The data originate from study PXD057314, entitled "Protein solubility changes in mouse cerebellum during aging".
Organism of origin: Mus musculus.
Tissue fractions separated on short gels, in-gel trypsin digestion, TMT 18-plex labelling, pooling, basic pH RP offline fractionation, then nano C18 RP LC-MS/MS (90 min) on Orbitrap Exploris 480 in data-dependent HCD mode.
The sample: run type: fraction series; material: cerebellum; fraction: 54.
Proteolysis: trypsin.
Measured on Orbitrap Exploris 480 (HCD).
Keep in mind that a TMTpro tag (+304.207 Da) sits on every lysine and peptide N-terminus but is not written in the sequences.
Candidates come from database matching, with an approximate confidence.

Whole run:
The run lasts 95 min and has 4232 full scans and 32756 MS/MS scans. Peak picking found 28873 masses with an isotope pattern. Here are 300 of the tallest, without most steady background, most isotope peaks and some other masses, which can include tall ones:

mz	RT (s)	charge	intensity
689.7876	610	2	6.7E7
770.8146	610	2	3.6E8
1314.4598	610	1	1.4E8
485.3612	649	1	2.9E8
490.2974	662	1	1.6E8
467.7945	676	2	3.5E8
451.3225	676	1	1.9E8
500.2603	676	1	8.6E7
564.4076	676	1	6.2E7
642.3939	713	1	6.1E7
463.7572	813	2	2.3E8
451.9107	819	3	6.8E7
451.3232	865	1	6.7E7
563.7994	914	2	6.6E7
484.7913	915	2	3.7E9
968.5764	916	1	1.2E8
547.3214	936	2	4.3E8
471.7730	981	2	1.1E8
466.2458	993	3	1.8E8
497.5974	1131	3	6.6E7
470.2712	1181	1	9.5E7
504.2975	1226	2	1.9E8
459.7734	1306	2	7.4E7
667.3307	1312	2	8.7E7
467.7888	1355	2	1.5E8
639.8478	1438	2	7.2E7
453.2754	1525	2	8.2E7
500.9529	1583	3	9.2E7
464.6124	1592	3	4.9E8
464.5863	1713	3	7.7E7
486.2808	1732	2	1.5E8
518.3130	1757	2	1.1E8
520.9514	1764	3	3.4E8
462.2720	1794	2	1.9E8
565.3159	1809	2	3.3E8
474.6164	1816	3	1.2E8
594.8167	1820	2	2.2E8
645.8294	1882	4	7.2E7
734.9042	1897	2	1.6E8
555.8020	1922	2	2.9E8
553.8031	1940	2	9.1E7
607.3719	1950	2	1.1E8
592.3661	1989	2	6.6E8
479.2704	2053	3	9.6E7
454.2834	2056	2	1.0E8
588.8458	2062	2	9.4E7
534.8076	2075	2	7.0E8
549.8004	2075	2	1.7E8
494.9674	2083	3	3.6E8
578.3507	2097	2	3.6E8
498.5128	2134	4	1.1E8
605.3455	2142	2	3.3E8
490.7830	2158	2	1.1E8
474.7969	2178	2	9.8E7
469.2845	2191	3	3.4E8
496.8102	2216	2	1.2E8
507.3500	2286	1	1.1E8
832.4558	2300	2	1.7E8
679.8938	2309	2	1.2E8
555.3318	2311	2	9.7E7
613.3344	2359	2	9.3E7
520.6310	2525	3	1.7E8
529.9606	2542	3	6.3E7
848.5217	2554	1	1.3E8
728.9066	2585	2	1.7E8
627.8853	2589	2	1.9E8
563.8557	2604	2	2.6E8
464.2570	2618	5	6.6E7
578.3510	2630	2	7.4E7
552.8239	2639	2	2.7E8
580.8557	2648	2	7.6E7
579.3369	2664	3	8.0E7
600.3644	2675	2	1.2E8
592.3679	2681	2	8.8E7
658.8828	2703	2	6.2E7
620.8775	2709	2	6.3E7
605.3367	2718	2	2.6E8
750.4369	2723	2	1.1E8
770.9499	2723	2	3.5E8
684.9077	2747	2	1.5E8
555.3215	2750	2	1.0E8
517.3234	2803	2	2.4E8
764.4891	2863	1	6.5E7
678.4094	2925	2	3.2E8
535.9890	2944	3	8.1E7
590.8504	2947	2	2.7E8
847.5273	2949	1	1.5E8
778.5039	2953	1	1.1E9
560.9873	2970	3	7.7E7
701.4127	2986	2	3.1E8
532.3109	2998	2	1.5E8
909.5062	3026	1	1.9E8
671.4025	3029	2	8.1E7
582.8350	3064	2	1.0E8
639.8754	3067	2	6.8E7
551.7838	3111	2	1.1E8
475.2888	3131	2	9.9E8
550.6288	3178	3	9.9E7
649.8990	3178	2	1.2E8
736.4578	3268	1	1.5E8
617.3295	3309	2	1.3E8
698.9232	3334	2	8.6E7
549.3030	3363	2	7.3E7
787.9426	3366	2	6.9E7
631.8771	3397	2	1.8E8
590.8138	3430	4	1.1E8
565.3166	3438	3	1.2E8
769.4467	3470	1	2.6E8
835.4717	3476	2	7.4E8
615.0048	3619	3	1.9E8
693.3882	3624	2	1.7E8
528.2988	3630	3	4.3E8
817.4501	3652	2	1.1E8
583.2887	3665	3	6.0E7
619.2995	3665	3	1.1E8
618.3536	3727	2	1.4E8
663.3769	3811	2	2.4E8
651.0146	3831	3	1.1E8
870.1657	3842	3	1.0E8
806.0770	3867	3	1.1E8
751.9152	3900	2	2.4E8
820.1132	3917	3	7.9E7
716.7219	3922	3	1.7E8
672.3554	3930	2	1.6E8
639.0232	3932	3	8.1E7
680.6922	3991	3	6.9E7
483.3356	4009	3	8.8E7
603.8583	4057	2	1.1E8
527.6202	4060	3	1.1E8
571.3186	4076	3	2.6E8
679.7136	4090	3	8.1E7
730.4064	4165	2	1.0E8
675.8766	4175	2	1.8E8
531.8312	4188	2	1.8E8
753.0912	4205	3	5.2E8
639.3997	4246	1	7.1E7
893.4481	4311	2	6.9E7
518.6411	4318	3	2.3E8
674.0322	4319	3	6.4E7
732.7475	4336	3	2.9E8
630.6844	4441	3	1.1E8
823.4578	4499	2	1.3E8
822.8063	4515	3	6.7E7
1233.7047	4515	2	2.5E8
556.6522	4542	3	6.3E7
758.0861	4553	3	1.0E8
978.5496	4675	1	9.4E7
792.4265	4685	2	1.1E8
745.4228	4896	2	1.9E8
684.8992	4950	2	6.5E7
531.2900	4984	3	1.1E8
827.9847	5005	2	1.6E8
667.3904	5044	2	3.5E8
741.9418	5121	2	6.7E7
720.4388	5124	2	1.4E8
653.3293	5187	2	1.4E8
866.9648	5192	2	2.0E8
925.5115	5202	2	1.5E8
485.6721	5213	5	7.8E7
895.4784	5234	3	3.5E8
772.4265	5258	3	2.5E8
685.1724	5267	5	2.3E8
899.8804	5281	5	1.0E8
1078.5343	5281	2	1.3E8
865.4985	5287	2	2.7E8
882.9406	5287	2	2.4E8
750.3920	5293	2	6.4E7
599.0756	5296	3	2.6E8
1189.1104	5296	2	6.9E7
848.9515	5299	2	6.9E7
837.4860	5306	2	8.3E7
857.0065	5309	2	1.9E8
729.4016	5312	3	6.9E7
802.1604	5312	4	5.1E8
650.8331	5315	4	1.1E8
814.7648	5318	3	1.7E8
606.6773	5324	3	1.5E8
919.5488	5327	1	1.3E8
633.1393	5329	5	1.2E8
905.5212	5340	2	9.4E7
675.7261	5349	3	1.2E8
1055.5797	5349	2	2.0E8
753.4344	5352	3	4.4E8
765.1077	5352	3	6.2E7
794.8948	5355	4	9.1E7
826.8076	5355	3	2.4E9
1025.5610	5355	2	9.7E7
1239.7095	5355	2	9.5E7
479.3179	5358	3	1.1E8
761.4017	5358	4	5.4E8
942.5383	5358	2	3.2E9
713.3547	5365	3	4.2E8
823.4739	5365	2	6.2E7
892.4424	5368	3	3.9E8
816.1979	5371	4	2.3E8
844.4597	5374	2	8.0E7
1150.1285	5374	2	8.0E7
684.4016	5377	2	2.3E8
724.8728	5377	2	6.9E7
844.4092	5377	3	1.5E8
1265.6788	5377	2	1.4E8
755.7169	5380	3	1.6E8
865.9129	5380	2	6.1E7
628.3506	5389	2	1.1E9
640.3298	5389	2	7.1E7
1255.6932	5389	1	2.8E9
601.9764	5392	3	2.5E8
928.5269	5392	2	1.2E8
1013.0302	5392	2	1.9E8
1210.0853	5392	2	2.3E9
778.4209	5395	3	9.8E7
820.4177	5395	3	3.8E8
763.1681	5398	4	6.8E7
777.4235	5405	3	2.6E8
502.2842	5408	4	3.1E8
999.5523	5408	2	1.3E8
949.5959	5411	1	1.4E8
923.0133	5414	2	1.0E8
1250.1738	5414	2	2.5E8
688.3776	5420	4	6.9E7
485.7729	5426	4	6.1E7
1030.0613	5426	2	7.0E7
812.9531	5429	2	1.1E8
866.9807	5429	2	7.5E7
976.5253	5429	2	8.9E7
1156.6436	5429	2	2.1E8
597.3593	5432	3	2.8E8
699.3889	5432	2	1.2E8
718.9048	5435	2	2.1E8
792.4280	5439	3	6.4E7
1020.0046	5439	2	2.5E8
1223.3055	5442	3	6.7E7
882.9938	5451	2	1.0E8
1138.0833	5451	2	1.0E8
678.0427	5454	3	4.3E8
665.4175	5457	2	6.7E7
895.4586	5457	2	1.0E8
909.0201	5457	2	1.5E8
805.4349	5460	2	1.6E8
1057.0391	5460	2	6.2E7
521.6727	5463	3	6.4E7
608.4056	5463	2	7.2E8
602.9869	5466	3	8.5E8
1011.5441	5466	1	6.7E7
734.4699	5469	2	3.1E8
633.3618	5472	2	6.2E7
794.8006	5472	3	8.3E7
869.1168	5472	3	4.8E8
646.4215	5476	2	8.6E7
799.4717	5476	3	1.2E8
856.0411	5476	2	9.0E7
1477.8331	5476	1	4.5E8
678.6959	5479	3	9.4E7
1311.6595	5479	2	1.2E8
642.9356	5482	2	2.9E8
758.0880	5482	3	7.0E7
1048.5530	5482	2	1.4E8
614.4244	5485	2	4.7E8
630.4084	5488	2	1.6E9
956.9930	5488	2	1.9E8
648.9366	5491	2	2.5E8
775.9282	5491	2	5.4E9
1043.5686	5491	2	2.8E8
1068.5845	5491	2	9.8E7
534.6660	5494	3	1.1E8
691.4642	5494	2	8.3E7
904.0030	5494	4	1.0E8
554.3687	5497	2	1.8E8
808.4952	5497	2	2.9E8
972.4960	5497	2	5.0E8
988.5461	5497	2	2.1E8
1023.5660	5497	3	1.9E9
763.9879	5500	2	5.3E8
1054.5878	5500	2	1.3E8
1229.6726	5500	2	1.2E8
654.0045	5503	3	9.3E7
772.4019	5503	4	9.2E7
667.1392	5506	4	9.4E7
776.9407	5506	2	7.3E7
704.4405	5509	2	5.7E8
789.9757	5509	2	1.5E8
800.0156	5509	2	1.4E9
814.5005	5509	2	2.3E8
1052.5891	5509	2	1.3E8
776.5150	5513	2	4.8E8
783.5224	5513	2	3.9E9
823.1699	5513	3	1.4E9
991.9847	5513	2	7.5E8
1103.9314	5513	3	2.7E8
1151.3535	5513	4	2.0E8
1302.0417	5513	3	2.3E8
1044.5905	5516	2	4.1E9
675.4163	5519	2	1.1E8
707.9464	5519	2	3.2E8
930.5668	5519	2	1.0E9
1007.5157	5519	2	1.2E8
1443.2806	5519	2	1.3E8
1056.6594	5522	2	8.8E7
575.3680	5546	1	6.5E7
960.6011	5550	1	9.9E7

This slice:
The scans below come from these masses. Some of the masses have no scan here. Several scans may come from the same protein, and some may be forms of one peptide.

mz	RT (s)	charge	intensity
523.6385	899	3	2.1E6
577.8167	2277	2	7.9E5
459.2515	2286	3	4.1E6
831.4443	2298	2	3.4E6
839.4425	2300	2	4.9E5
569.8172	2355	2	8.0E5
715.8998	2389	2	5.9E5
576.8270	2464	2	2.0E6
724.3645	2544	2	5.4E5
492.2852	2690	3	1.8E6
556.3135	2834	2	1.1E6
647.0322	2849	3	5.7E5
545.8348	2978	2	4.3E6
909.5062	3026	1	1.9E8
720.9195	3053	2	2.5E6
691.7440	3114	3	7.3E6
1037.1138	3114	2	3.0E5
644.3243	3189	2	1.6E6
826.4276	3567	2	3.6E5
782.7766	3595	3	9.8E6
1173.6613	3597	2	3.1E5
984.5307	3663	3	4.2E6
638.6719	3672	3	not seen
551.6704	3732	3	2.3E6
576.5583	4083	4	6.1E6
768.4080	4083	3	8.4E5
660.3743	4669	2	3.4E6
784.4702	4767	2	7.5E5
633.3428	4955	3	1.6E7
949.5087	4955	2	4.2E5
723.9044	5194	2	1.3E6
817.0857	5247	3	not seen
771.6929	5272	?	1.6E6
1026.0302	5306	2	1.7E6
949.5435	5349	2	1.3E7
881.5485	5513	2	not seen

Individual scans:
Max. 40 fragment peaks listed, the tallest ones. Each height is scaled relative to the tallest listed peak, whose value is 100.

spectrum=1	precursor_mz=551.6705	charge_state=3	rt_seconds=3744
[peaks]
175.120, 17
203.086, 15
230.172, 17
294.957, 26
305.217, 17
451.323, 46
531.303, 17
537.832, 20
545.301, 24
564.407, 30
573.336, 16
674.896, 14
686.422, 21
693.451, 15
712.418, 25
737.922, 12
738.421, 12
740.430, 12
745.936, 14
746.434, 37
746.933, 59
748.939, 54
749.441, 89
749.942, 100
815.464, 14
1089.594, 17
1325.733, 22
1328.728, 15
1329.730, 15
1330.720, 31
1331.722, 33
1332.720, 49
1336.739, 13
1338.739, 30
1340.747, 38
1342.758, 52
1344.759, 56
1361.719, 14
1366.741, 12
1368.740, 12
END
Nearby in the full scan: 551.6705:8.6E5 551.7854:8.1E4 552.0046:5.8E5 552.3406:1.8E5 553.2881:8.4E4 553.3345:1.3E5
ID: ERLEQELK
Estimated probability: 90%
Competing matches: nothing close
Protein: Exocyst complex component 4 (Exoc4, O35382)
Peak annotations: 451.32 y1 | 564.41 y2 | 545.30 b6++ | 686.42 b3-NH3 | 1089.59 b6 | 305.22 tag ion | 573.34 b2-NH3 | 693.45 y3 | 815.46 b4-NH3

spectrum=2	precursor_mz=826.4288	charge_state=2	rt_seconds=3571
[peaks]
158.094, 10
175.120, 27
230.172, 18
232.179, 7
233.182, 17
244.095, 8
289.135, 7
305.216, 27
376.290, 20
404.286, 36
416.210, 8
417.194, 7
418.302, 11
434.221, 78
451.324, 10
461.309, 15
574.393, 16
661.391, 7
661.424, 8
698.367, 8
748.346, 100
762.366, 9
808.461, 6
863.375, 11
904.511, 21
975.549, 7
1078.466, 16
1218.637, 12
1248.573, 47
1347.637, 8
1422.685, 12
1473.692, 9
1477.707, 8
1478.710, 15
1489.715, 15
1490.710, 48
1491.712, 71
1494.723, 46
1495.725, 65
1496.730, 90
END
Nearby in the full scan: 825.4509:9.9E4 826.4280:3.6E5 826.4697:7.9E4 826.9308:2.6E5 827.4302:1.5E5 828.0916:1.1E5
ID: VGLSQDAQDQMR
Estimated probability: 99%
Competing matches: nothing close
Protein: Serine/threonine-protein kinase LATS1 (Lats1, Q8BYR2)
Peak annotations: 748.35 y6 | 434.22 y3 | 1248.57 y11 | 404.29 b1 | 305.22 tag ion | 175.12 y1 | 904.51 b6 | 376.29 a1 | 1078.47 y9 | 574.39 b3 | 461.31 b2 | 1218.64 b9 | 863.38 y7 | 158.09 y1-NH3 | 661.42 b4 | 416.21 y3-H2O | 244.10 QD internal | 289.14 y2-NH3 | 417.19 y3-NH3 | 975.55 b7

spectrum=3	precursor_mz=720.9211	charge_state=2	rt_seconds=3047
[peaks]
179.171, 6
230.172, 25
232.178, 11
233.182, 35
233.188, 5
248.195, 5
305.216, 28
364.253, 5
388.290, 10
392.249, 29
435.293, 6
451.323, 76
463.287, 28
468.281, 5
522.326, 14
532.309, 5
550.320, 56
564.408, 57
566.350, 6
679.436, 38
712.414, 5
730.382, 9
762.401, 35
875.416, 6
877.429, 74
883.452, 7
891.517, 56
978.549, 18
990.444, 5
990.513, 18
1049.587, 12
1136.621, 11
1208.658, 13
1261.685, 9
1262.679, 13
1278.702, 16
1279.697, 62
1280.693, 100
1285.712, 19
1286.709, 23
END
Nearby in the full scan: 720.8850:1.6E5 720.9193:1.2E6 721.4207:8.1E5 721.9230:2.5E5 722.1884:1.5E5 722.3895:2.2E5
ID: SASPDDIK
Estimated probability: 99%
Competing matches: nothing close
Protein: DnaJ homolog subfamily B member 2 (Dnajb2, Q9QYI5)
Peak annotations: 451.32 y1 | 877.43 b6 | 564.41 y2 | 891.52 y5 | 550.32 b3 | 679.44 y3 | 762.40 b5 | 392.25 b1 | 305.22 tag ion | 463.29 b2 | 990.51 b7 | 978.55 y6 | 522.33 a3 | 1049.59 y7 | 435.29 a2 | 532.31 b3-H2O | 364.25 a1

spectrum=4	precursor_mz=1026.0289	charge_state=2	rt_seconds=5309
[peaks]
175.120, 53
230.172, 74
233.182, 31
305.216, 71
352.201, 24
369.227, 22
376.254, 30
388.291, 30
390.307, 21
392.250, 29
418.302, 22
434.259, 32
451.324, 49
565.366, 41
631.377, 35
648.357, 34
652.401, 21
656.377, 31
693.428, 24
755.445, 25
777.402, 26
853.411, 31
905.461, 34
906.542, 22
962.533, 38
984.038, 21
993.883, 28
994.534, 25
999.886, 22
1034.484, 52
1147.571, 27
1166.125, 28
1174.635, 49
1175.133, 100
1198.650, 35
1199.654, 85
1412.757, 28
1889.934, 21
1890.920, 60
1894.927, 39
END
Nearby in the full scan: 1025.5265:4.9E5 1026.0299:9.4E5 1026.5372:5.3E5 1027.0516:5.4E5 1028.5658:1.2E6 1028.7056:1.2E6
ID: SMGTGDSAGVEVPSSPLR
Estimated probability: 90%
Competing matches: nothing close
Protein: Zinc finger C3HC-type protein 1 (Zc3hc1, Q80YV2)
Peak annotations: 305.22 tag ion | 175.12 y1 | 1198.65 y12 | 853.41 b6 | 656.38 y6 | 392.25 b1 | 755.45 y7

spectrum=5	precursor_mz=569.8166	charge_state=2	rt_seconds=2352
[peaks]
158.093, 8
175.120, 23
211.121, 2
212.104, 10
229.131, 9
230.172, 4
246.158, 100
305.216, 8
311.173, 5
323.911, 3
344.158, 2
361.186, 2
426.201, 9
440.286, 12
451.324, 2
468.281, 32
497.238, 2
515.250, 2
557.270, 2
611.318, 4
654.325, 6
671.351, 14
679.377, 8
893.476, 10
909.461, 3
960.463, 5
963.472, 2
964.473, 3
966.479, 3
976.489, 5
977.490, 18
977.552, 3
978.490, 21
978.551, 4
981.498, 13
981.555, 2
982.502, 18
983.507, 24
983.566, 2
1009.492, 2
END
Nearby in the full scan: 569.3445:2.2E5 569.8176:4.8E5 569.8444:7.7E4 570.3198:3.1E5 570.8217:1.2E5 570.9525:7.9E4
ID: YPNVDAR
Estimated probability: 99%
Competing matches: nothing close
Protein: Ceramide glucosyltransferase (Ugcg, O88693)
Peak annotations: 246.16 y2 | 468.28 b1 | 175.12 y1 | 671.35 y6 | 440.29 a1 | 893.48 b5 | 212.10 PN internal | 426.20 PNVD internal | 229.13 y2-NH3 | 679.38 b3 | 305.22 tag ion | 158.09 y1-NH3 | 654.33 y6-NH3 | 311.17 PNV internal | 557.27 y5-NH3 | 344.16 y3-NH3 | 497.24 PNVDA internal | 361.19 y3

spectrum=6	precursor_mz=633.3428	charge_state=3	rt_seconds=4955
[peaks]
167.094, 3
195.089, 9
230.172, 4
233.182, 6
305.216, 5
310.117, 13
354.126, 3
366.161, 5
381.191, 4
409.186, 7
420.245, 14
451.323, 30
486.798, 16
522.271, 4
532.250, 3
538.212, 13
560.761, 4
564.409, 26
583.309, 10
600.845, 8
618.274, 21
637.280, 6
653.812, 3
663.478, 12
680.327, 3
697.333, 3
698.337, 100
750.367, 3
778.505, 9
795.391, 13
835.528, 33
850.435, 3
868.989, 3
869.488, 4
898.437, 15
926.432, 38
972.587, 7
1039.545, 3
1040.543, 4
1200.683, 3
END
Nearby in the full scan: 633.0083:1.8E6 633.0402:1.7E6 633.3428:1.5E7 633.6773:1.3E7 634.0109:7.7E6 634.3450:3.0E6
ID: DYDPMHGDVIK
Estimated probability: 99%
Competing matches: nothing close
Protein: Tyrosine-protein kinase Lyn (Lyn, P25911)
Peak annotations: 698.34 b3 | 926.43 b5 | 835.53 y5 | 451.32 y1 | 564.41 y2 | 618.27 b8++ | 486.80 y6++ | 898.44 a5 | 420.25 b1 | 795.39 b4 | 310.12 HGD internal | 538.21 PMHGD internal | 663.48 y3 | 583.31 b2 | 778.51 y4 | 195.09 HG internal | 600.85 y8++ | 972.59 y6 | 409.19 HGDV internal | 637.28 PMHGDV internal | 305.22 tag ion | 366.16 PMH internal | 560.76 b7++ | 532.25 b6++ | 680.33 b3-H2O | 1200.68 y8 | 167.09 HG-CO internal

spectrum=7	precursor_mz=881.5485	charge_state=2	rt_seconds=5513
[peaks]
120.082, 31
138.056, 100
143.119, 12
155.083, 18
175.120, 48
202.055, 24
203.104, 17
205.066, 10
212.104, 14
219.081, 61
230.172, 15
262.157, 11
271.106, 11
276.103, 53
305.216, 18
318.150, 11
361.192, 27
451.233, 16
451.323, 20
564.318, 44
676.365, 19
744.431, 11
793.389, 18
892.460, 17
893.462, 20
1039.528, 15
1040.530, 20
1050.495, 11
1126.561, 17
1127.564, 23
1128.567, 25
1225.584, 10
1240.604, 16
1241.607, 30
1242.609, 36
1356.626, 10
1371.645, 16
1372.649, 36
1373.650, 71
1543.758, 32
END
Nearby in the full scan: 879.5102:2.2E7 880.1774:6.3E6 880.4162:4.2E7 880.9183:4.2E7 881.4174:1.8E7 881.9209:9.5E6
ID: YLYLQVLGGK
Estimated probability: 55%
Competing matches: nothing close
Protein: Centrosomal protein of 76 kDa (Cep76, Q0VEJ0), if the peptide is right
Peak annotations: 451.32 y1 | 305.22 tag ion | 744.43 b3

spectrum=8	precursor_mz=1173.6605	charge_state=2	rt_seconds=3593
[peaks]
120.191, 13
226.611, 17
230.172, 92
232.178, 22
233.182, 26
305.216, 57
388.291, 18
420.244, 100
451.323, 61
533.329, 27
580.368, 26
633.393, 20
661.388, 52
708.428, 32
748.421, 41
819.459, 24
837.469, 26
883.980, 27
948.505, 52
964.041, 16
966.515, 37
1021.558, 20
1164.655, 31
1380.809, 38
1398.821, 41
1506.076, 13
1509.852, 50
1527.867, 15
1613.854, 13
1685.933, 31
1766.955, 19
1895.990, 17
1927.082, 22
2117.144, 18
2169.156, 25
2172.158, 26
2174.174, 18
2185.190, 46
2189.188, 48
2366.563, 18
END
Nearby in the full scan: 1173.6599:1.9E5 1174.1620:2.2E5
ID: DLQSAEKEEQEK
Estimated probability: 99%
Competing matches: nothing close
Protein: Synaptotagmin-1 (Syt1, P46096)
Peak annotations: 420.24 b1 | 451.32 y1 | 305.22 tag ion | 661.39 b3 | 948.51 b6 | 1509.85 b8 | 748.42 b4 | 1398.82 y6 | 1380.81 b7 | 966.52 y5 | 708.43 y3 | 1164.66 precursor-H2O++ | 1685.93 y9 | 533.33 b2 | 883.98 b10++ | 580.37 y2 | 837.47 y4 | 819.46 b5 | 1927.08 y11 | 633.39 a3 | 1766.96 b10 | 1895.99 b11 | 964.04 y11++ | 1527.87 y7

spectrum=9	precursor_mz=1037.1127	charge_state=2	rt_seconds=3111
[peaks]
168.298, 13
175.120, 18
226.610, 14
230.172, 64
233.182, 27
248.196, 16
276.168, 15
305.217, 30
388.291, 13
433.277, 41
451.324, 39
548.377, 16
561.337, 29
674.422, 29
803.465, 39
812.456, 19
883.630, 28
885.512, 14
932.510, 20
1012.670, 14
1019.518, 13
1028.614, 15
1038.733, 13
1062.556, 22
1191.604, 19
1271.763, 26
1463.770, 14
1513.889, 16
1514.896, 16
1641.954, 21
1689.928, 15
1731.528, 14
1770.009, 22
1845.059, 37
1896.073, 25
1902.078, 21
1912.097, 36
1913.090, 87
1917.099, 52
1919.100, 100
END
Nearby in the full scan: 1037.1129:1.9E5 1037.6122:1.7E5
ID: QQLEEEEKK
Estimated probability: 99%
Competing matches: nothing close
Protein: Ceramide kinase (Cerk, Q8K4Q7)
Peak annotations: 433.28 b1 | 803.47 b4 | 451.32 y1 | 305.22 tag ion | 561.34 b2 | 674.42 b3 | 883.63 y2 | 932.51 b5 | 1012.67 y3

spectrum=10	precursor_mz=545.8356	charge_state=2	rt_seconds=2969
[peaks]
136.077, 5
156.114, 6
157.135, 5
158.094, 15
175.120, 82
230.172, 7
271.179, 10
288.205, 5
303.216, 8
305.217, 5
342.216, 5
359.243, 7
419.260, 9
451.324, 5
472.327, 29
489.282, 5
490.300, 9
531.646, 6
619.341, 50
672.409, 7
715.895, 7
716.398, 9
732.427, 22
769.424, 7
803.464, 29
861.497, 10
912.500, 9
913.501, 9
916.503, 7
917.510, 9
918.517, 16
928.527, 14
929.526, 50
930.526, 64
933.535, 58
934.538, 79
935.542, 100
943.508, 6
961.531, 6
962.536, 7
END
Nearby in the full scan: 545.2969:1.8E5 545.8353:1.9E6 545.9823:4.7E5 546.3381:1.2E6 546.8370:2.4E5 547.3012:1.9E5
ID: NAEIALR
Estimated probability: 99%
Competing matches: nothing close
Protein: Nucleoporin p58/p45 (Nup58, Q8R332)
Peak annotations: 175.12 y1 | 619.34 b3 | 803.46 b5 | 472.33 y4 | 732.43 b4 | 158.09 y1-NH3 | 271.18 y2-NH3 | 419.26 b1 | 490.30 b2 | 672.41 y6 | 359.24 y3 | 305.22 tag ion | 342.22 y3-NH3 | 288.21 y2

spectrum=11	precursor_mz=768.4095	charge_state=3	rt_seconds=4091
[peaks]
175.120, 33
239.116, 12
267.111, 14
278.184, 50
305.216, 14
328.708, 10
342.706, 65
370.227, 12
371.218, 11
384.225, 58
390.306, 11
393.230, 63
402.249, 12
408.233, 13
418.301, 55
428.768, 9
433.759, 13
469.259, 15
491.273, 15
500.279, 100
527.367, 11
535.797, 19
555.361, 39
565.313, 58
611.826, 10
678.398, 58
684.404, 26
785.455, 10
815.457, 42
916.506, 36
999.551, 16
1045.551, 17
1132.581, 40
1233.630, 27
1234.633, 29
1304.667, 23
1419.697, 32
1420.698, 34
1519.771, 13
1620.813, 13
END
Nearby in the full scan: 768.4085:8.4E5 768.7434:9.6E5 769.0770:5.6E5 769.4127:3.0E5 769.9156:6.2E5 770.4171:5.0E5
ID: LHETVDATSETHIYQVR
Estimated probability: 99%
Competing matches: nothing close
Protein: Cleavage and polyadenylation specificity factor subunit 2 (Cpsf2, O35218)
Peak annotations: 500.28 b6++ | 342.71 b3++ | 393.23 b4++ | 565.31 y4 | 384.23 b4-H2O++ | 678.40 y5 | 418.30 b1 | 278.18 b2++ | 815.46 y6 | 1132.58 y9 | 555.36 b2 | 916.51 y7 | 1420.70 y12 isotope | 175.12 y1 | 1419.70 y12 | 1234.63 y10 isotope | 1233.63 y10 | 684.40 b3 | 1304.67 y11 | 535.80 b7++ | 1045.55 y8 | 999.55 b6 | 491.27 b6-H2O++ | 267.11 HE internal | 305.22 tag ion | 433.76 b5-H2O++ | 408.23 y6++ | 239.12 TH internal | 402.25 y3 | 390.31 a1 | 527.37 a2 | 785.46 b4

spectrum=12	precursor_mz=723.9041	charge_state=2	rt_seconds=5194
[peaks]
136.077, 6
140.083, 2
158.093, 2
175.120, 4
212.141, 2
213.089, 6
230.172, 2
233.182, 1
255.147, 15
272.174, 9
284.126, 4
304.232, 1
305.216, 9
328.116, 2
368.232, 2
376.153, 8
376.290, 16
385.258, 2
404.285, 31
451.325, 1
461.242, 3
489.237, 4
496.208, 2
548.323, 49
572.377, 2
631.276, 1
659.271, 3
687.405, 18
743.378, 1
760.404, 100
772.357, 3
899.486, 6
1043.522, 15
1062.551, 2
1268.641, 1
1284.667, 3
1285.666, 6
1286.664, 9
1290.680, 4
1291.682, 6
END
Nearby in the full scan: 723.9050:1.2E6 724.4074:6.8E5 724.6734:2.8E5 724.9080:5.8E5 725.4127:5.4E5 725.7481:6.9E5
ID: VPADPDYLPR
Estimated probability: 99%
Competing matches: nothing close
Protein: Dual specificity testis-specific protein kinase 1 (Tesk1, O70146)
Peak annotations: 760.40 y6 | 548.32 y4 | 404.29 b1 | 687.41 b4 | 376.29 a1 | 1043.52 y9 | 255.15 y2-NH3 | 305.22 tag ion | 272.17 y2 | 376.15 PDY internal | 136.08 Imm-Y | 899.49 b6 | 213.09 DP internal | 284.13 PAD internal | 175.12 y1 | 489.24 PDYL internal | 659.27 PADPDY internal | 385.26 y3 | 368.23 y3-NH3 | 496.21 PADPD internal | 158.09 y1-NH3 | 572.38 b3 | 328.12 DPD internal | 1062.55 b7 | 743.38 y6-NH3

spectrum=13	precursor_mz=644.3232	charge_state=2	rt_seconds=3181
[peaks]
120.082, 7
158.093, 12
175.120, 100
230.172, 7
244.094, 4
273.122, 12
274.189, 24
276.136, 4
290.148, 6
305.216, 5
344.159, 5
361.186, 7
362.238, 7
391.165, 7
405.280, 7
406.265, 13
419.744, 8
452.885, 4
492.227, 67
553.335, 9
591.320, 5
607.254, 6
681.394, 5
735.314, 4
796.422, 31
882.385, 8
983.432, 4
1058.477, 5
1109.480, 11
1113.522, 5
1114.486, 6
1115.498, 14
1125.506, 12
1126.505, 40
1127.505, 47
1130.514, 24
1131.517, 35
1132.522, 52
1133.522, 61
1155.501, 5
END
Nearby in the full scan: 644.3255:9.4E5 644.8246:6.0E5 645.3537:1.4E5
ID: TFQDMADR
Estimated probability: 99%
Competing matches: nothing close
Protein: Exocyst complex component 4 (Exoc4, O35382)
Peak annotations: 175.12 y1 | 492.23 y4 | 796.42 b4 | 406.27 b1 | 158.09 y1-NH3 | 273.12 y2-NH3 | 553.34 b2 | 882.39 y7 | 120.08 Imm-F | 391.17 FQD internal | 361.19 y3 | 290.15 y2 | 607.25 y5 | 344.16 y3-NH3 | 305.22 tag ion | 681.39 b3 | 1113.52 b7 | 276.14 FQ internal | 735.31 y6 | 244.09 QD internal

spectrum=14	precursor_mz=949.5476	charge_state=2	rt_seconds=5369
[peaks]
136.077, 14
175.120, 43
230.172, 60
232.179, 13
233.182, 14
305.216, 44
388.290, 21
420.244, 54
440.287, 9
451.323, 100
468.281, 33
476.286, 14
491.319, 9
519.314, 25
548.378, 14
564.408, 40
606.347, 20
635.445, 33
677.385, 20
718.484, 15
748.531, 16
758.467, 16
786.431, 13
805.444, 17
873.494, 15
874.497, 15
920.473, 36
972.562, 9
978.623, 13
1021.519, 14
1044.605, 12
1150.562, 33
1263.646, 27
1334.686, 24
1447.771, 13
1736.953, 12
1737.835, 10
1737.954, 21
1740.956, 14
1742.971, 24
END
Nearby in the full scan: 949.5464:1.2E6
ID: DVSAQDTELALK
Estimated probability: 99%
Competing matches: nothing close
Protein: L-threonine aldolase (Tha1, Q6XPS7)
Peak annotations: 451.32 y1 | 420.24 b1 | 305.22 tag ion | 564.41 y2 | 920.47 b6 | 635.45 y3 | 1150.56 b8 | 1263.65 b9 | 519.31 b2 | 1334.69 b10 | 677.39 b4 | 606.35 b3 | 805.44 b5 | 748.53 y4 | 1021.52 b7 | 1447.77 b11 | 978.62 y6 | 491.32 a2

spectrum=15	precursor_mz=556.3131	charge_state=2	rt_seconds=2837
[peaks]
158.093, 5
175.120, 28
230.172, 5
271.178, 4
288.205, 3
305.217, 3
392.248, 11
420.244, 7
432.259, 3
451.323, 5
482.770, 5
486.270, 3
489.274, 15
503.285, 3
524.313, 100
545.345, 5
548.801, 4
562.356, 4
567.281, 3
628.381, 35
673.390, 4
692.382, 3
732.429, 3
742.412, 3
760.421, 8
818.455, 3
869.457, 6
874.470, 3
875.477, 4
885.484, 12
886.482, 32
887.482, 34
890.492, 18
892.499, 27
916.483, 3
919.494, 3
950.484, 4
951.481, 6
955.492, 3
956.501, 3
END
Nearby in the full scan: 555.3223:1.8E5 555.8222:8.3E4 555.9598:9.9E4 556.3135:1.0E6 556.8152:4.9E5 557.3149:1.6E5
ID: DM[+15.9949]LGSLR
Estimated probability: 99%
Competing matches: nothing close
Protein: Cdc42 effector protein 4 (Cdc42ep4, Q9JM96)
Peak annotations: 524.31 precursor-CH4SO++ | 628.38 y6-CH4SO | 175.12 y1 | 392.25 a1 | 760.42 b5-CH4SO | 420.24 b1 | 158.09 y1-NH3 | 545.35 y5 | 673.39 b4-CH4SO | 271.18 y2-NH3 | 567.28 b2 | 503.29 b2-CH4SO | 919.49 b6-H2O | 288.21 y2 | 305.22 tag ion | 432.26 y4 | 692.38 y6

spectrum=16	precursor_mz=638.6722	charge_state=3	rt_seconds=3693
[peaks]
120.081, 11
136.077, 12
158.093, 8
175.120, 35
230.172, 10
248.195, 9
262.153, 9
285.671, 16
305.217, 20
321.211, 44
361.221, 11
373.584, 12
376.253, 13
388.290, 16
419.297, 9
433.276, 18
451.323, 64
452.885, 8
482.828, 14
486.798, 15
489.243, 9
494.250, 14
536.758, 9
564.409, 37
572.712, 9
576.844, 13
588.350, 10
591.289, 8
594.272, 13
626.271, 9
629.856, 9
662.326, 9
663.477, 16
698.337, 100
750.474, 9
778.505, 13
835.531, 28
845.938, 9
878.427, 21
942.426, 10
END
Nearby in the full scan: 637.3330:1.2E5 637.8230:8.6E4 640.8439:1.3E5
Relative to scan 6, this peptide measures about 15.99 Da heavier. Recurring here: that scan's b3, y1, y2, y3, y4, y5 and y6++. Shifted by that mass, divided by the ion's charge: that scan's b5 to 942.43, b8++ to 626.27.
ID: DYDPM[+15.9949]HGDVIK
Estimated probability: 99%
Competing matches: nothing close
Protein: Tyrosine-protein kinase Lyn (Lyn, P25911)
Peak annotations: 698.34 b3 | 451.32 y1 | 564.41 y2 | 835.53 y5 | 878.43 b5-CH4SO | 305.22 tag ion | 663.48 y3 | 486.80 y6++ | 778.51 y4 | 136.08 Imm-Y | 942.43 b5 | 626.27 b8++

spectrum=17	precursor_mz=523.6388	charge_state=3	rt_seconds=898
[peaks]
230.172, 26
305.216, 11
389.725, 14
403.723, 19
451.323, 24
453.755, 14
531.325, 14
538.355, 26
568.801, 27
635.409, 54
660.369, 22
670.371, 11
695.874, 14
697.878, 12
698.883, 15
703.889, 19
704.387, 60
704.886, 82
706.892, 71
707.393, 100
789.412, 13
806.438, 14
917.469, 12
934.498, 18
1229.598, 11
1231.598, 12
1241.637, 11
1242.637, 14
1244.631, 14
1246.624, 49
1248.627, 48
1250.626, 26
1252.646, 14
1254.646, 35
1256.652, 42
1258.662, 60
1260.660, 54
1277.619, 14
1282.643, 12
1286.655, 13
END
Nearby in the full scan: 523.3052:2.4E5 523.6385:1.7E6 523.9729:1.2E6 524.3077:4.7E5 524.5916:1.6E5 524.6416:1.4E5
ID: SREEQPSK
Estimated probability: 99%
Competing matches: nothing close
Protein: Small ribosomal subunit protein bS1m (Mrps28, Q9CY16)
Peak annotations: 635.41 y3 | 538.36 y2 | 451.32 y1 | 660.37 b3-NH3 | 403.72 b4++ | 934.50 b5 | 806.44 b4 | 531.33 b2-NH3 | 789.41 b4-NH3 | 917.47 b5-NH3 | 305.22 tag ion

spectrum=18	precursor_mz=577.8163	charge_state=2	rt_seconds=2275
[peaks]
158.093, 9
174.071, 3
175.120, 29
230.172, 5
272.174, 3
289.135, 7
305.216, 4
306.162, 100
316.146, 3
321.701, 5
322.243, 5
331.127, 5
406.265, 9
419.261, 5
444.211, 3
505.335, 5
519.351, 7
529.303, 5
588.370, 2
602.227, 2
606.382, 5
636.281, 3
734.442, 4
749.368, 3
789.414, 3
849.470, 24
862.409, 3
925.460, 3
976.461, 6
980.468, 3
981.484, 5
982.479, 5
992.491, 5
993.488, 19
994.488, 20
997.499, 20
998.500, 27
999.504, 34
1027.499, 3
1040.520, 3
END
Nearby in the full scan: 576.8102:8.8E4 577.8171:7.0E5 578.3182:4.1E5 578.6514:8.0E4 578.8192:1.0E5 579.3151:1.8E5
ID: TLSQDMR
Estimated probability: 99%
Competing matches: nothing close
Protein: Multivesicular body subunit 12A (Mvb12a, Q78HU3)
Peak annotations: 306.16 y2 | 175.12 y1 | 849.47 b5 | 406.27 b1 | 158.09 y1-NH3 | 519.35 b2 | 289.14 y2-NH3 | 606.38 b3 | 331.13 SQD internal | 734.44 b4 | 305.22 tag ion | 749.37 y6 | 636.28 y5 | 444.21 LSQD internal | 588.37 b3-H2O

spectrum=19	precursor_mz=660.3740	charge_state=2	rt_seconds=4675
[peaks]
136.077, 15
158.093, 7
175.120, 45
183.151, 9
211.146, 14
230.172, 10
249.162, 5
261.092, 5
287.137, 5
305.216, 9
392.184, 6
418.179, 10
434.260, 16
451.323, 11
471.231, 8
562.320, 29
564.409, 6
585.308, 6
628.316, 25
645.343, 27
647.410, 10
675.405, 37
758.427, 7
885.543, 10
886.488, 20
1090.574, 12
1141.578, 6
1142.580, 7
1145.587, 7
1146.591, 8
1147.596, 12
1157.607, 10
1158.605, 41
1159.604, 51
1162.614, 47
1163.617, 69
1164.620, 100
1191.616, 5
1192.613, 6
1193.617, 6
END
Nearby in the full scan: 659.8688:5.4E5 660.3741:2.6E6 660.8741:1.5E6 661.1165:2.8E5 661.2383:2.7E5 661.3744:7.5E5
ID: EQIPLMER
Estimated probability: 99%
Competing matches: nothing close
Protein: Methylmalonic aciduria type A homolog, mitochondrial (Mmaa, Q8C7H1)
Peak annotations: 175.12 y1 | 675.41 b3 | 562.32 b2 | 645.34 y5 | 628.32 y5-NH3 | 886.49 y7 | 434.26 b1 | 885.54 b5 | 418.18 y3-NH3 | 647.41 a3 | 305.22 tag ion | 471.23 PLME internal | 158.09 y1-NH3 | 758.43 y6 | 287.14 y2-NH3

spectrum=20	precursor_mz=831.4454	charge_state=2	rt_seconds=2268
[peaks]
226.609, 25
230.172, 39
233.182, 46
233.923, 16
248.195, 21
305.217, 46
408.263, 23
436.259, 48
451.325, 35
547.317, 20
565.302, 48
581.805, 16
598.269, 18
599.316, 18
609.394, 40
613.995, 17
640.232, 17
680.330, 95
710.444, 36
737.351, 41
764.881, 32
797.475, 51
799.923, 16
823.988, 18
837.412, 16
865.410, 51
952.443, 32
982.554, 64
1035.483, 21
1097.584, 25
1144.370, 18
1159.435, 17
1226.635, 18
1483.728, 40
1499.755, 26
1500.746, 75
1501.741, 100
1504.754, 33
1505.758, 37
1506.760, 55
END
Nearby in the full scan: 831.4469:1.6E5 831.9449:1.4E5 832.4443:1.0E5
ID: MEDSPTM[+15.9949]VK
Estimated probability: 95%
Competing matches: nothing close
Protein: Urea transporter 1 (Slc14a1, Q8VHL0)
Peak annotations: 680.33 b3 | 982.55 y6 | 565.30 b2 | 436.26 b1 | 305.22 tag ion | 451.33 y1 | 1097.58 y7 | 408.26 a1 | 1226.64 y8

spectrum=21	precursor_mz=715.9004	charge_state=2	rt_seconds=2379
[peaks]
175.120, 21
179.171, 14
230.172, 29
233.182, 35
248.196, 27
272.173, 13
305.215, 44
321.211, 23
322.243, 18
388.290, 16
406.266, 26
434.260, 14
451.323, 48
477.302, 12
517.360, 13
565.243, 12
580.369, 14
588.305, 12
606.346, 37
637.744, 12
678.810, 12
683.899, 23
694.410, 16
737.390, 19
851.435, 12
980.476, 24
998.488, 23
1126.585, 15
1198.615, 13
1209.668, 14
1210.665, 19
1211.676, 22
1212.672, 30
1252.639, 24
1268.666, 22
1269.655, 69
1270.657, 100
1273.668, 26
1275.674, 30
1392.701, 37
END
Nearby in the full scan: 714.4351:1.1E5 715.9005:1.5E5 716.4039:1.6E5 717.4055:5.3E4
ID: TAEMNEK
Estimated probability: 99%
Competing matches: nothing close
Protein: SWI/SNF-related matrix-associated actin-dependent regulator of chromatin subfamily A member 5 (Smarca5, Q91ZW3)
Peak annotations: 451.32 y1 | 305.22 tag ion | 606.35 b3 | 406.27 b1 | 980.48 b6 | 737.39 b4 | 694.41 y3 | 580.37 y2 | 477.30 b2 | 851.44 b5

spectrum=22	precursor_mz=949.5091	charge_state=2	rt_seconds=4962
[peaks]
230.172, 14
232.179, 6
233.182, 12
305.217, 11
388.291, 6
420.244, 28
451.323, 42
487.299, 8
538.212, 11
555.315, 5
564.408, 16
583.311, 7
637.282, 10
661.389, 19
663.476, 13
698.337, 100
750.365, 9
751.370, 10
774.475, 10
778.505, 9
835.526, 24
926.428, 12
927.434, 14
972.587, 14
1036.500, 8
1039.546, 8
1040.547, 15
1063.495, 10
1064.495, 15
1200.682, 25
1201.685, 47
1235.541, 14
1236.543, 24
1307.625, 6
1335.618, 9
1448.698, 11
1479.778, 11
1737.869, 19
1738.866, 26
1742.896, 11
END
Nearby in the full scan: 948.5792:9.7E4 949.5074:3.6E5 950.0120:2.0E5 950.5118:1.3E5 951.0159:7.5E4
The same neutral mass as scan 6, in a different charge state and at about the same time. The peaks in common include that scan's b5, y1, y2, y3, y4, y5, y6 and y8.
ID: DYDPMHGDVIK
Estimated probability: 99%
Competing matches: nothing close
Protein: Tyrosine-protein kinase Lyn (Lyn, P25911)
Peak annotations: 698.34 b3 | 451.32 y1 | 420.24 b1 | 1200.68 y8 | 835.53 y5 | 564.41 y2 | 1235.54 b8 | 972.59 y6 | 663.48 y3 | 926.43 b5 | 538.21 PMHGD internal | 305.22 tag ion | 1063.50 b6 | 637.28 PMHGDV internal | 778.51 y4 | 583.31 b2 | 555.32 a2

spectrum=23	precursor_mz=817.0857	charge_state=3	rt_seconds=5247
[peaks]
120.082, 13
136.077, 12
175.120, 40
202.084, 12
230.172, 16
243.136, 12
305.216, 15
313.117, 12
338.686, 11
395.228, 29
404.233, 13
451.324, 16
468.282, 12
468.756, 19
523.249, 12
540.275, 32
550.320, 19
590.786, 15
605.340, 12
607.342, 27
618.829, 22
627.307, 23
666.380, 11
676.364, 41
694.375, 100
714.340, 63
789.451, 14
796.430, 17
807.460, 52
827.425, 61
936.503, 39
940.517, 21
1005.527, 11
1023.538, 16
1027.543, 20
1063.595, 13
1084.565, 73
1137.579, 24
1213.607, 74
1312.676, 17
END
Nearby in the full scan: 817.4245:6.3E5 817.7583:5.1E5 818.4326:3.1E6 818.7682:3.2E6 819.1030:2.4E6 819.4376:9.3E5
ID: SSAGSLESNVEGSIISSPHMR
Estimated probability: 99%
Competing matches: nothing close
Protein: IQ motif and Sec7 domain 1 (Iqsec1, E9PUA3)
Peak annotations: 694.38 b5 | 1213.61 y11 | 1084.57 y10 | 714.34 y6 | 827.43 y7 | 807.46 b6 | 676.36 b5-H2O | 175.12 y1 | 936.50 b7 | 540.28 y4 | 607.34 b4 | 1137.58 b9 | 627.31 y5 | 940.52 y8 | 1027.54 y9 | 550.32 b3 | 1312.68 y12 | 1023.54 b8 | 305.22 tag ion | 789.45 b6-H2O | 243.14 LE internal | 202.08 SN internal | 523.25 y4-NH3 | 666.38 a5 | 1005.53 b8-H2O

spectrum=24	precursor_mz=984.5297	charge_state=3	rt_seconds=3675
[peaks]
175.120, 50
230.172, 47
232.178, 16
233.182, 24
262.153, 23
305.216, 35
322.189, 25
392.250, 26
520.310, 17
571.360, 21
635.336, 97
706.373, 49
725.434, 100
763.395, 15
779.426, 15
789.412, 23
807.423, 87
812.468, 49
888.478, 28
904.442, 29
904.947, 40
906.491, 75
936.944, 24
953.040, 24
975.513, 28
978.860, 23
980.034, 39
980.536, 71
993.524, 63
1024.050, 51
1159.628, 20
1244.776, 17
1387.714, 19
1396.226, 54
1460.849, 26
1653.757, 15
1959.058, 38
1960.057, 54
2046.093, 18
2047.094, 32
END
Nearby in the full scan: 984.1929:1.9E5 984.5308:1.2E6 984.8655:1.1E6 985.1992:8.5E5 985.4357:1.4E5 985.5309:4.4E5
ID: SQDATVSPGSEQSEKSPGPIVSR
Estimated probability: 99%
Competing matches: nothing close
Protein: Zinc finger C3HC-type protein 1 (Zc3hc1, Q80YV2)
Peak annotations: 725.43 y7 | 635.34 b3 | 807.42 b5 | 906.49 b6 | 980.54 y16++ isotope | 993.52 b7 | 1960.06 y16 isotope | 175.12 y1 | 706.37 b4 | 812.47 y8 | 980.03 y16++ | 1959.06 y16 | 305.22 tag ion | 2047.09 y17 isotope | 975.51 b7-H2O | 888.48 b6-H2O | 392.25 b1 | 1460.85 y11 | 789.41 b5-H2O | 262.15 y2 | 978.86 precursor-NH3+++ | 571.36 y5 | 2046.09 y17 | 1244.78 y9 | 520.31 b2 | 779.43 a5

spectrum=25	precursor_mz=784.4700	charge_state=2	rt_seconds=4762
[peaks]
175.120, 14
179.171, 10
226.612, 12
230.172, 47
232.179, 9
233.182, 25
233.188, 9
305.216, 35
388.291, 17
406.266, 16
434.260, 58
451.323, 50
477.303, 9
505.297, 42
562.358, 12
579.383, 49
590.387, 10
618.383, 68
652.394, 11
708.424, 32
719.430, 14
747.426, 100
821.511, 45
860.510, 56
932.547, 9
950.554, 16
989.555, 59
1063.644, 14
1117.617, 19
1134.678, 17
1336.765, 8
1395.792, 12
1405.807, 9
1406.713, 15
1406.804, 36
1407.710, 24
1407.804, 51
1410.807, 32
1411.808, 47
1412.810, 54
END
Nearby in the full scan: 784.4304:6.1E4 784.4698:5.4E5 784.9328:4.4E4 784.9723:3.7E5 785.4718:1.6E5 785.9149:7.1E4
ID: EALELEQK
Estimated probability: 99%
Competing matches: nothing close
Protein: tRNA (carboxymethyluridine(34)-5-O)-methyltransferase ALKBH8 (Alkbh8, Q80Y20)
Peak annotations: 747.43 b4 | 618.38 b3 | 989.56 b6 | 434.26 b1 | 860.51 b5 | 451.32 y1 | 579.38 y2 | 821.51 y4 | 505.30 b2 | 305.22 tag ion | 708.42 y3 | 1117.62 b7 | 1134.68 y7 | 950.55 y5 | 406.27 a1 | 719.43 a4 | 1063.64 y6 | 562.36 y2-NH3 | 590.39 a3 | 932.55 y5-H2O | 477.30 a2

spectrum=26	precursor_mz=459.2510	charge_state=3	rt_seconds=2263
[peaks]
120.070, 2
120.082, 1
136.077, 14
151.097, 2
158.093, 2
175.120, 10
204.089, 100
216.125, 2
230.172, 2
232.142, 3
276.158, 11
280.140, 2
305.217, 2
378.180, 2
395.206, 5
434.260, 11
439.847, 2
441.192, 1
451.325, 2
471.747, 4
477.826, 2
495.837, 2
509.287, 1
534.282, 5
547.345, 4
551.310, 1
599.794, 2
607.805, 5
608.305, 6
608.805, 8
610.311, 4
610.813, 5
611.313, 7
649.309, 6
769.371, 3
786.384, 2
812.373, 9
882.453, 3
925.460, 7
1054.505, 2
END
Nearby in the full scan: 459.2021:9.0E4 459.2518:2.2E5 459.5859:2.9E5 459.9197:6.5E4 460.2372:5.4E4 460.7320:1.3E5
ID: EIYDRYGR
Estimated probability: 99%
Competing matches: nothing close
Protein: DnaJ homolog subfamily B member 2 (Dnajb2, Q9QYI5)
Peak annotations: 136.08 Imm-Y | 276.16 y4++ | 434.26 b1 | 175.12 y1 | 812.37 y6-NH3 | 925.46 y7-NH3 | 649.31 y5-NH3 | 395.21 y3 | 534.28 y4-NH3 | 547.35 b2 | 471.75 y7++ | 232.14 y2 | 158.09 y1-NH3 | 305.22 tag ion | 378.18 y3-NH3 | 551.31 y4

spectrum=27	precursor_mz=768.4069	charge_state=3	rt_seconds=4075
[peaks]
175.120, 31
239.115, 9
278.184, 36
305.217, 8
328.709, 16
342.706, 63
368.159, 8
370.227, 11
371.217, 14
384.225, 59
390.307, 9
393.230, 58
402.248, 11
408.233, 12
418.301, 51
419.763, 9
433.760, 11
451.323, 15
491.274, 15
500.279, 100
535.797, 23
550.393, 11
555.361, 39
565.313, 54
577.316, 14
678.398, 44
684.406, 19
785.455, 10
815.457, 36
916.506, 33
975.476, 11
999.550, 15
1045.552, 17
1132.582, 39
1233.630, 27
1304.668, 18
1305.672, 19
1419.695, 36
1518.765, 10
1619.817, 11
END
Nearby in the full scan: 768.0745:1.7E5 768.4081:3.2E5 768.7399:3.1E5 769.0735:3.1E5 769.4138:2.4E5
The same precursor as scan 11 and at about the same time. Recurring here: scan 11's y6, y6++, y7, y8, y9, y10, y11 and y12.
ID: LHETVDATSETHIYQVR
Estimated probability: 99%
Competing matches: nothing close
Protein: Cleavage and polyadenylation specificity factor subunit 2 (Cpsf2, O35218)
Peak annotations: 500.28 b6++ | 342.71 b3++ | 384.23 b4-H2O++ | 393.23 b4++ | 565.31 y4 | 418.30 b1 | 678.40 y5 | 1132.58 y9 | 555.36 b2 | 815.46 y6 | 278.18 b2++ | 1419.70 y12 | 916.51 y7 | 175.12 y1 | 1233.63 y10 | 535.80 b7++ | 684.41 b3 | 1305.67 y11 isotope | 1304.67 y11 | 1045.55 y8 | 999.55 b6 | 491.27 b6-H2O++ | 577.32 b8-H2O++ | 408.23 y6++ | 1619.82 y14 | 433.76 b5-H2O++ | 402.25 y3 | 1518.77 y13 | 785.46 b4 | 239.12 TH internal | 390.31 a1 | 305.22 tag ion | 368.16 HET internal

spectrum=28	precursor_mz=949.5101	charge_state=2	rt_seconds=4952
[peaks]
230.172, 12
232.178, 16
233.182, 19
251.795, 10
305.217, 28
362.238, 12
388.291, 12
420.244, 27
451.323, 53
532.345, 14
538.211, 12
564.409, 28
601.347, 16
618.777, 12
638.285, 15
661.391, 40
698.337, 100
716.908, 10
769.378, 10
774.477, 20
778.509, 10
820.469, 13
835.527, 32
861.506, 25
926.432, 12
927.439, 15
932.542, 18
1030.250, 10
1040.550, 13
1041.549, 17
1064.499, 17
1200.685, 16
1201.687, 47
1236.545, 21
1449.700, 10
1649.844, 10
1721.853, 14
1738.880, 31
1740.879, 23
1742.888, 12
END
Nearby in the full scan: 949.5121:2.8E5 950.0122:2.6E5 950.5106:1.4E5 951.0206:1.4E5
Same neutral mass as scan 6, at another charge and at about the same time. Shared peaks include scan 6's b1, b3, b5, y1, y2, y4, y5 and y8.
ID: DYDPMHGDVIK
Estimated probability: 99%
Competing matches: nothing close
Protein: Tyrosine-protein kinase Lyn (Lyn, P25911)
Peak annotations: 698.34 b3 | 451.32 y1 | 835.53 y5 | 305.22 tag ion | 564.41 y2 | 420.24 b1 | 1200.69 y8 | 538.21 PMHGD internal | 926.43 b5 | 778.51 y4

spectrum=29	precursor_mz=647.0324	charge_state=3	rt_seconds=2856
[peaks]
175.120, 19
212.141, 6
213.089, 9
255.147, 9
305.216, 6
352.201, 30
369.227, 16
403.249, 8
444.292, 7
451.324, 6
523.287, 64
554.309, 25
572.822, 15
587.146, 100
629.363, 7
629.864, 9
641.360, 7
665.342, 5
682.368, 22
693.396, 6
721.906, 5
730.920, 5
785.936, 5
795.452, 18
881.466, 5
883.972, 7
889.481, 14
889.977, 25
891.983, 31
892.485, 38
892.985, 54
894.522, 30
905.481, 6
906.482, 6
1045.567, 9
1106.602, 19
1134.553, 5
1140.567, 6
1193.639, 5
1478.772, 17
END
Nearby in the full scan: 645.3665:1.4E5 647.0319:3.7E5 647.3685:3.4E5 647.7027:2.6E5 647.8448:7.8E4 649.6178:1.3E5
ID: RPSTSPDVLQGQPPR
Estimated probability: 99%
Competing matches: nothing close
Protein: Ubiquitin-conjugating enzyme E2 J1 (Ube2j1, Q9JJZ4)
Peak annotations: 523.29 b7++ | 352.20 y3-NH3 | 894.52 y8 | 554.31 y5 | 682.37 y6 | 175.12 y1 | 1106.60 y10 | 795.45 y7 | 1478.77 y14 | 369.23 y3 | 572.82 b8++ | 1045.57 b7 | 255.15 y2-NH3 | 213.09 PD internal | 629.86 b9++ isotope | 629.36 b9++ | 641.36 precursor-NH3+++ | 305.22 tag ion | 693.40 b10++ | 785.94 b12++ | 665.34 y6-NH3 | 721.91 b11++ | 1193.64 y11

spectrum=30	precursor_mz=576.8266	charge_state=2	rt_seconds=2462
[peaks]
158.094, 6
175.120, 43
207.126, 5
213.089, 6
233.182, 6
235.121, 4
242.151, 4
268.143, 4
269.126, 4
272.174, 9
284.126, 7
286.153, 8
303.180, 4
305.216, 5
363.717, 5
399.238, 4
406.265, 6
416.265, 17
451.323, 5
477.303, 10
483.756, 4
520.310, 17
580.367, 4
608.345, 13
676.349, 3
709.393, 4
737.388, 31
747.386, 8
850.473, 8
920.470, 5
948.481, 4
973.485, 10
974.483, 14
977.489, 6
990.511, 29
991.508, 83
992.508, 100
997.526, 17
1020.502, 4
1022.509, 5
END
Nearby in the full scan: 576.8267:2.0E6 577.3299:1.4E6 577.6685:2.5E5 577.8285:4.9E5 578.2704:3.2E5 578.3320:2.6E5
ID: TAMELQR
Estimated probability: 99%
Competing matches: nothing close
Protein: SWI/SNF-related matrix-associated actin-dependent regulator of chromatin subfamily A member 5 (Smarca5, Q91ZW3)
Peak annotations: 175.12 y1 | 737.39 b4 | 416.27 y3 | 608.35 b3 | 477.30 b2 | 747.39 y6 | 850.47 b5 | 286.15 y2-NH3 | 406.27 b1 | 158.09 y1-NH3 | 305.22 tag ion | 709.39 a4 | 399.24 y3-NH3 | 303.18 y2 | 676.35 y5

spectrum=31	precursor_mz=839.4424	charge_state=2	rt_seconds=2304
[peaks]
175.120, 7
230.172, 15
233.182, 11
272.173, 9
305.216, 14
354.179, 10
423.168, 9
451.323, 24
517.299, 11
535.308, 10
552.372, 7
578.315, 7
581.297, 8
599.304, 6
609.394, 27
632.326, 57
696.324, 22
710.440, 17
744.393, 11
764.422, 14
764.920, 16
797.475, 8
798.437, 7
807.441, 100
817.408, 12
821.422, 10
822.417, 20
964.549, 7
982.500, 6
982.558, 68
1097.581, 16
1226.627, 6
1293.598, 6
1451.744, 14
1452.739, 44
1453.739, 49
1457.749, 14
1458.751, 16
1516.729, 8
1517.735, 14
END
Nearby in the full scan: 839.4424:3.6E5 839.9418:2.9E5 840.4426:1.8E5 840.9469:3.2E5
Compared with scan 20, this peptide measures about 15.99 Da heavier. Shared peaks include that scan's y1, y6, y7 and y8. Shifted by that mass: scan 20's b2 to 581.30, b3 to 696.32.
ID: M[+15.9949]EDSPTM[+15.9949]VK
Estimated probability: 98%
Competing matches: nothing close
Protein: Urea transporter 1 (Slc14a1, Q8VHL0)
Peak annotations: 807.44 precursor-CH4SO++ | 982.56 y6 | 632.33 b3-CH4SO | 451.32 y1 | 696.32 b3 | 1097.58 y7 | 305.22 tag ion | 517.30 b2-CH4SO | 581.30 b2 | 964.55 y6-H2O | 1226.63 y8

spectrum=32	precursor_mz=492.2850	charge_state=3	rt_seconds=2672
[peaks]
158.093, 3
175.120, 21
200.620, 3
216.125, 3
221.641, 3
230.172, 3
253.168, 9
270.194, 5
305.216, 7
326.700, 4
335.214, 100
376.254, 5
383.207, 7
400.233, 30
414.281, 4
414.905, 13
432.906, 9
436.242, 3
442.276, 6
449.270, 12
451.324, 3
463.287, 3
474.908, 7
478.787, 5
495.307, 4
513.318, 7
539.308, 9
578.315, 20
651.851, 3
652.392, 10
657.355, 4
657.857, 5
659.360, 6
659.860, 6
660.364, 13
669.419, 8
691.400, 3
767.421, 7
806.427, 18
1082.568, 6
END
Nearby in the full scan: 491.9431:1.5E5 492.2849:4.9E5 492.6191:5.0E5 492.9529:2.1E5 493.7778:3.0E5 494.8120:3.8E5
ID: ASDLDIRPQR
Estimated probability: 99%
Competing matches: nothing close
Protein: Unconventional myosin-IXa (Myo9a, Q8C170)
Peak annotations: 335.21 y5++ | 400.23 y3 | 175.12 y1 | 578.32 b3 | 806.43 b5 | 449.27 y7++ | 652.39 y5-NH3 | 539.31 y4-NH3 | 669.42 y5 | 305.22 tag ion | 767.42 y6-NH3 | 383.21 y3-NH3 | 1082.57 y9-NH3 | 376.25 b1 | 270.19 IR internal | 495.31 IRPQ internal | 326.70 y5-NH3++ | 158.09 y1-NH3 | 200.62 y3++ | 691.40 b4 | 463.29 b2

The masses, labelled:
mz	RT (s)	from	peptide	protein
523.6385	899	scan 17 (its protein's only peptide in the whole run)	SREEQPSK	Mrps28 (rests on one peptide)
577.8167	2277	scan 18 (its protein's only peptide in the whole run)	TLSQDMR	Mvb12a (rests on one peptide)
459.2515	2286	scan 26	EIYDRYGR	Dnajb2
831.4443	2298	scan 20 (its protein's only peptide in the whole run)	MEDSPTM[+15.9949]VK	Slc14a1 (rests on one peptide)
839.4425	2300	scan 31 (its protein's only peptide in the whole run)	M[+15.9949]EDSPTM[+15.9949]VK	Slc14a1 (rests on one peptide)
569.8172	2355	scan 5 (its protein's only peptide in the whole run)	YPNVDAR	Ugcg (rests on one peptide)
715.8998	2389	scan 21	TAEMNEK	Smarca5
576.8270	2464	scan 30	TAMELQR	Smarca5
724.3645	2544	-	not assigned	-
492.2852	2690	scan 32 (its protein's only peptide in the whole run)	ASDLDIRPQR	Myo9a (rests on one peptide)
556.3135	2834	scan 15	DM[+15.9949]LGSLR	Cdc42ep4
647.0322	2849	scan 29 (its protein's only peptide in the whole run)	RPSTSPDVLQGQPPR	Ube2j1 (rests on one peptide)
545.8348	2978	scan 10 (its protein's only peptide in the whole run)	NAEIALR	Nup58 (rests on one peptide)
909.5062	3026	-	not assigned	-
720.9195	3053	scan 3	SASPDDIK	Dnajb2
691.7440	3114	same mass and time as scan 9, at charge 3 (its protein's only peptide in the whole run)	QQLEEEEKK	Cerk (rests on one peptide)
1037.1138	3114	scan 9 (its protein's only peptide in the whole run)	QQLEEEEKK	Cerk (rests on one peptide)
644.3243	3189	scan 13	TFQDMADR	Exoc4
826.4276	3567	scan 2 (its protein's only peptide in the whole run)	VGLSQDAQDQMR	Lats1 (rests on one peptide)
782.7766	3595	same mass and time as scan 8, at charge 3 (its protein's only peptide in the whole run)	DLQSAEKEEQEK	Syt1 (rests on one peptide)
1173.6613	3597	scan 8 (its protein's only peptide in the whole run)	DLQSAEKEEQEK	Syt1 (rests on one peptide)
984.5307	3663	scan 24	SQDATVSPGSEQSEKSPGPIVSR	Zc3hc1
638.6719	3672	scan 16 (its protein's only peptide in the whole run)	DYDPM[+15.9949]HGDVIK	Lyn (rests on one peptide)
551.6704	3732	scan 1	ERLEQELK	Exoc4
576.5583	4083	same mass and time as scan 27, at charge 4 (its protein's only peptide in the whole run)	LHETVDATSETHIYQVR	Cpsf2 (rests on one peptide)
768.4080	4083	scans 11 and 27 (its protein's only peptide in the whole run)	LHETVDATSETHIYQVR	Cpsf2 (rests on one peptide)
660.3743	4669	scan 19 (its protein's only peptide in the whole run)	EQIPLMER	Mmaa (rests on one peptide)
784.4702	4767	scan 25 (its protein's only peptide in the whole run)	EALELEQK	Alkbh8 (rests on one peptide)
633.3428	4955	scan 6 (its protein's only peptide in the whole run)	DYDPMHGDVIK	Lyn (rests on one peptide)
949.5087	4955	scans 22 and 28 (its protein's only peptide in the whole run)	DYDPMHGDVIK	Lyn (rests on one peptide)
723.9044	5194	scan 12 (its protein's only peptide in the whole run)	VPADPDYLPR	Tesk1 (rests on one peptide)
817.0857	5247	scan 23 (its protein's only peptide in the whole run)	SSAGSLESNVEGSIISSPHMR	Iqsec1 (rests on one peptide)
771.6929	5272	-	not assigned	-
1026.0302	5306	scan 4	SMGTGDSAGVEVPSSPLR	Zc3hc1
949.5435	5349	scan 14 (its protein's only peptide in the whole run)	DVSAQDTELALK	Tha1 (rests on one peptide)
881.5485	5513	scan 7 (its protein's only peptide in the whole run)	YLYLQVLGGK (uncertain)	Cep76, if the peptide is right (rests on one peptide)

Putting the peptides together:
- Scans 1 and 13: 2 peptides of Exocyst complex component 4 (Exoc4, O35382). These scans cover residues 302-309 and 767-774 of its 975 residues.
- Scans 3 and 26: 2 peptides of DnaJ homolog subfamily B member 2 (Dnajb2, Q9QYI5). These scans cover residues 13-20 and 63-70 of its 324 residues.
- Scans 4 and 24: 2 peptides of Zinc finger C3HC-type protein 1 (Zc3hc1, Q80YV2). These scans cover residues 328-350 and 380-397 of its 501 residues.
- Scans 21 and 30: 2 peptides of SWI/SNF-related matrix-associated actin-dependent regulator of chromatin subfamily A member 5 (Smarca5, Q91ZW3). These scans cover residues 684-690 and 992-998 of its 1051 residues.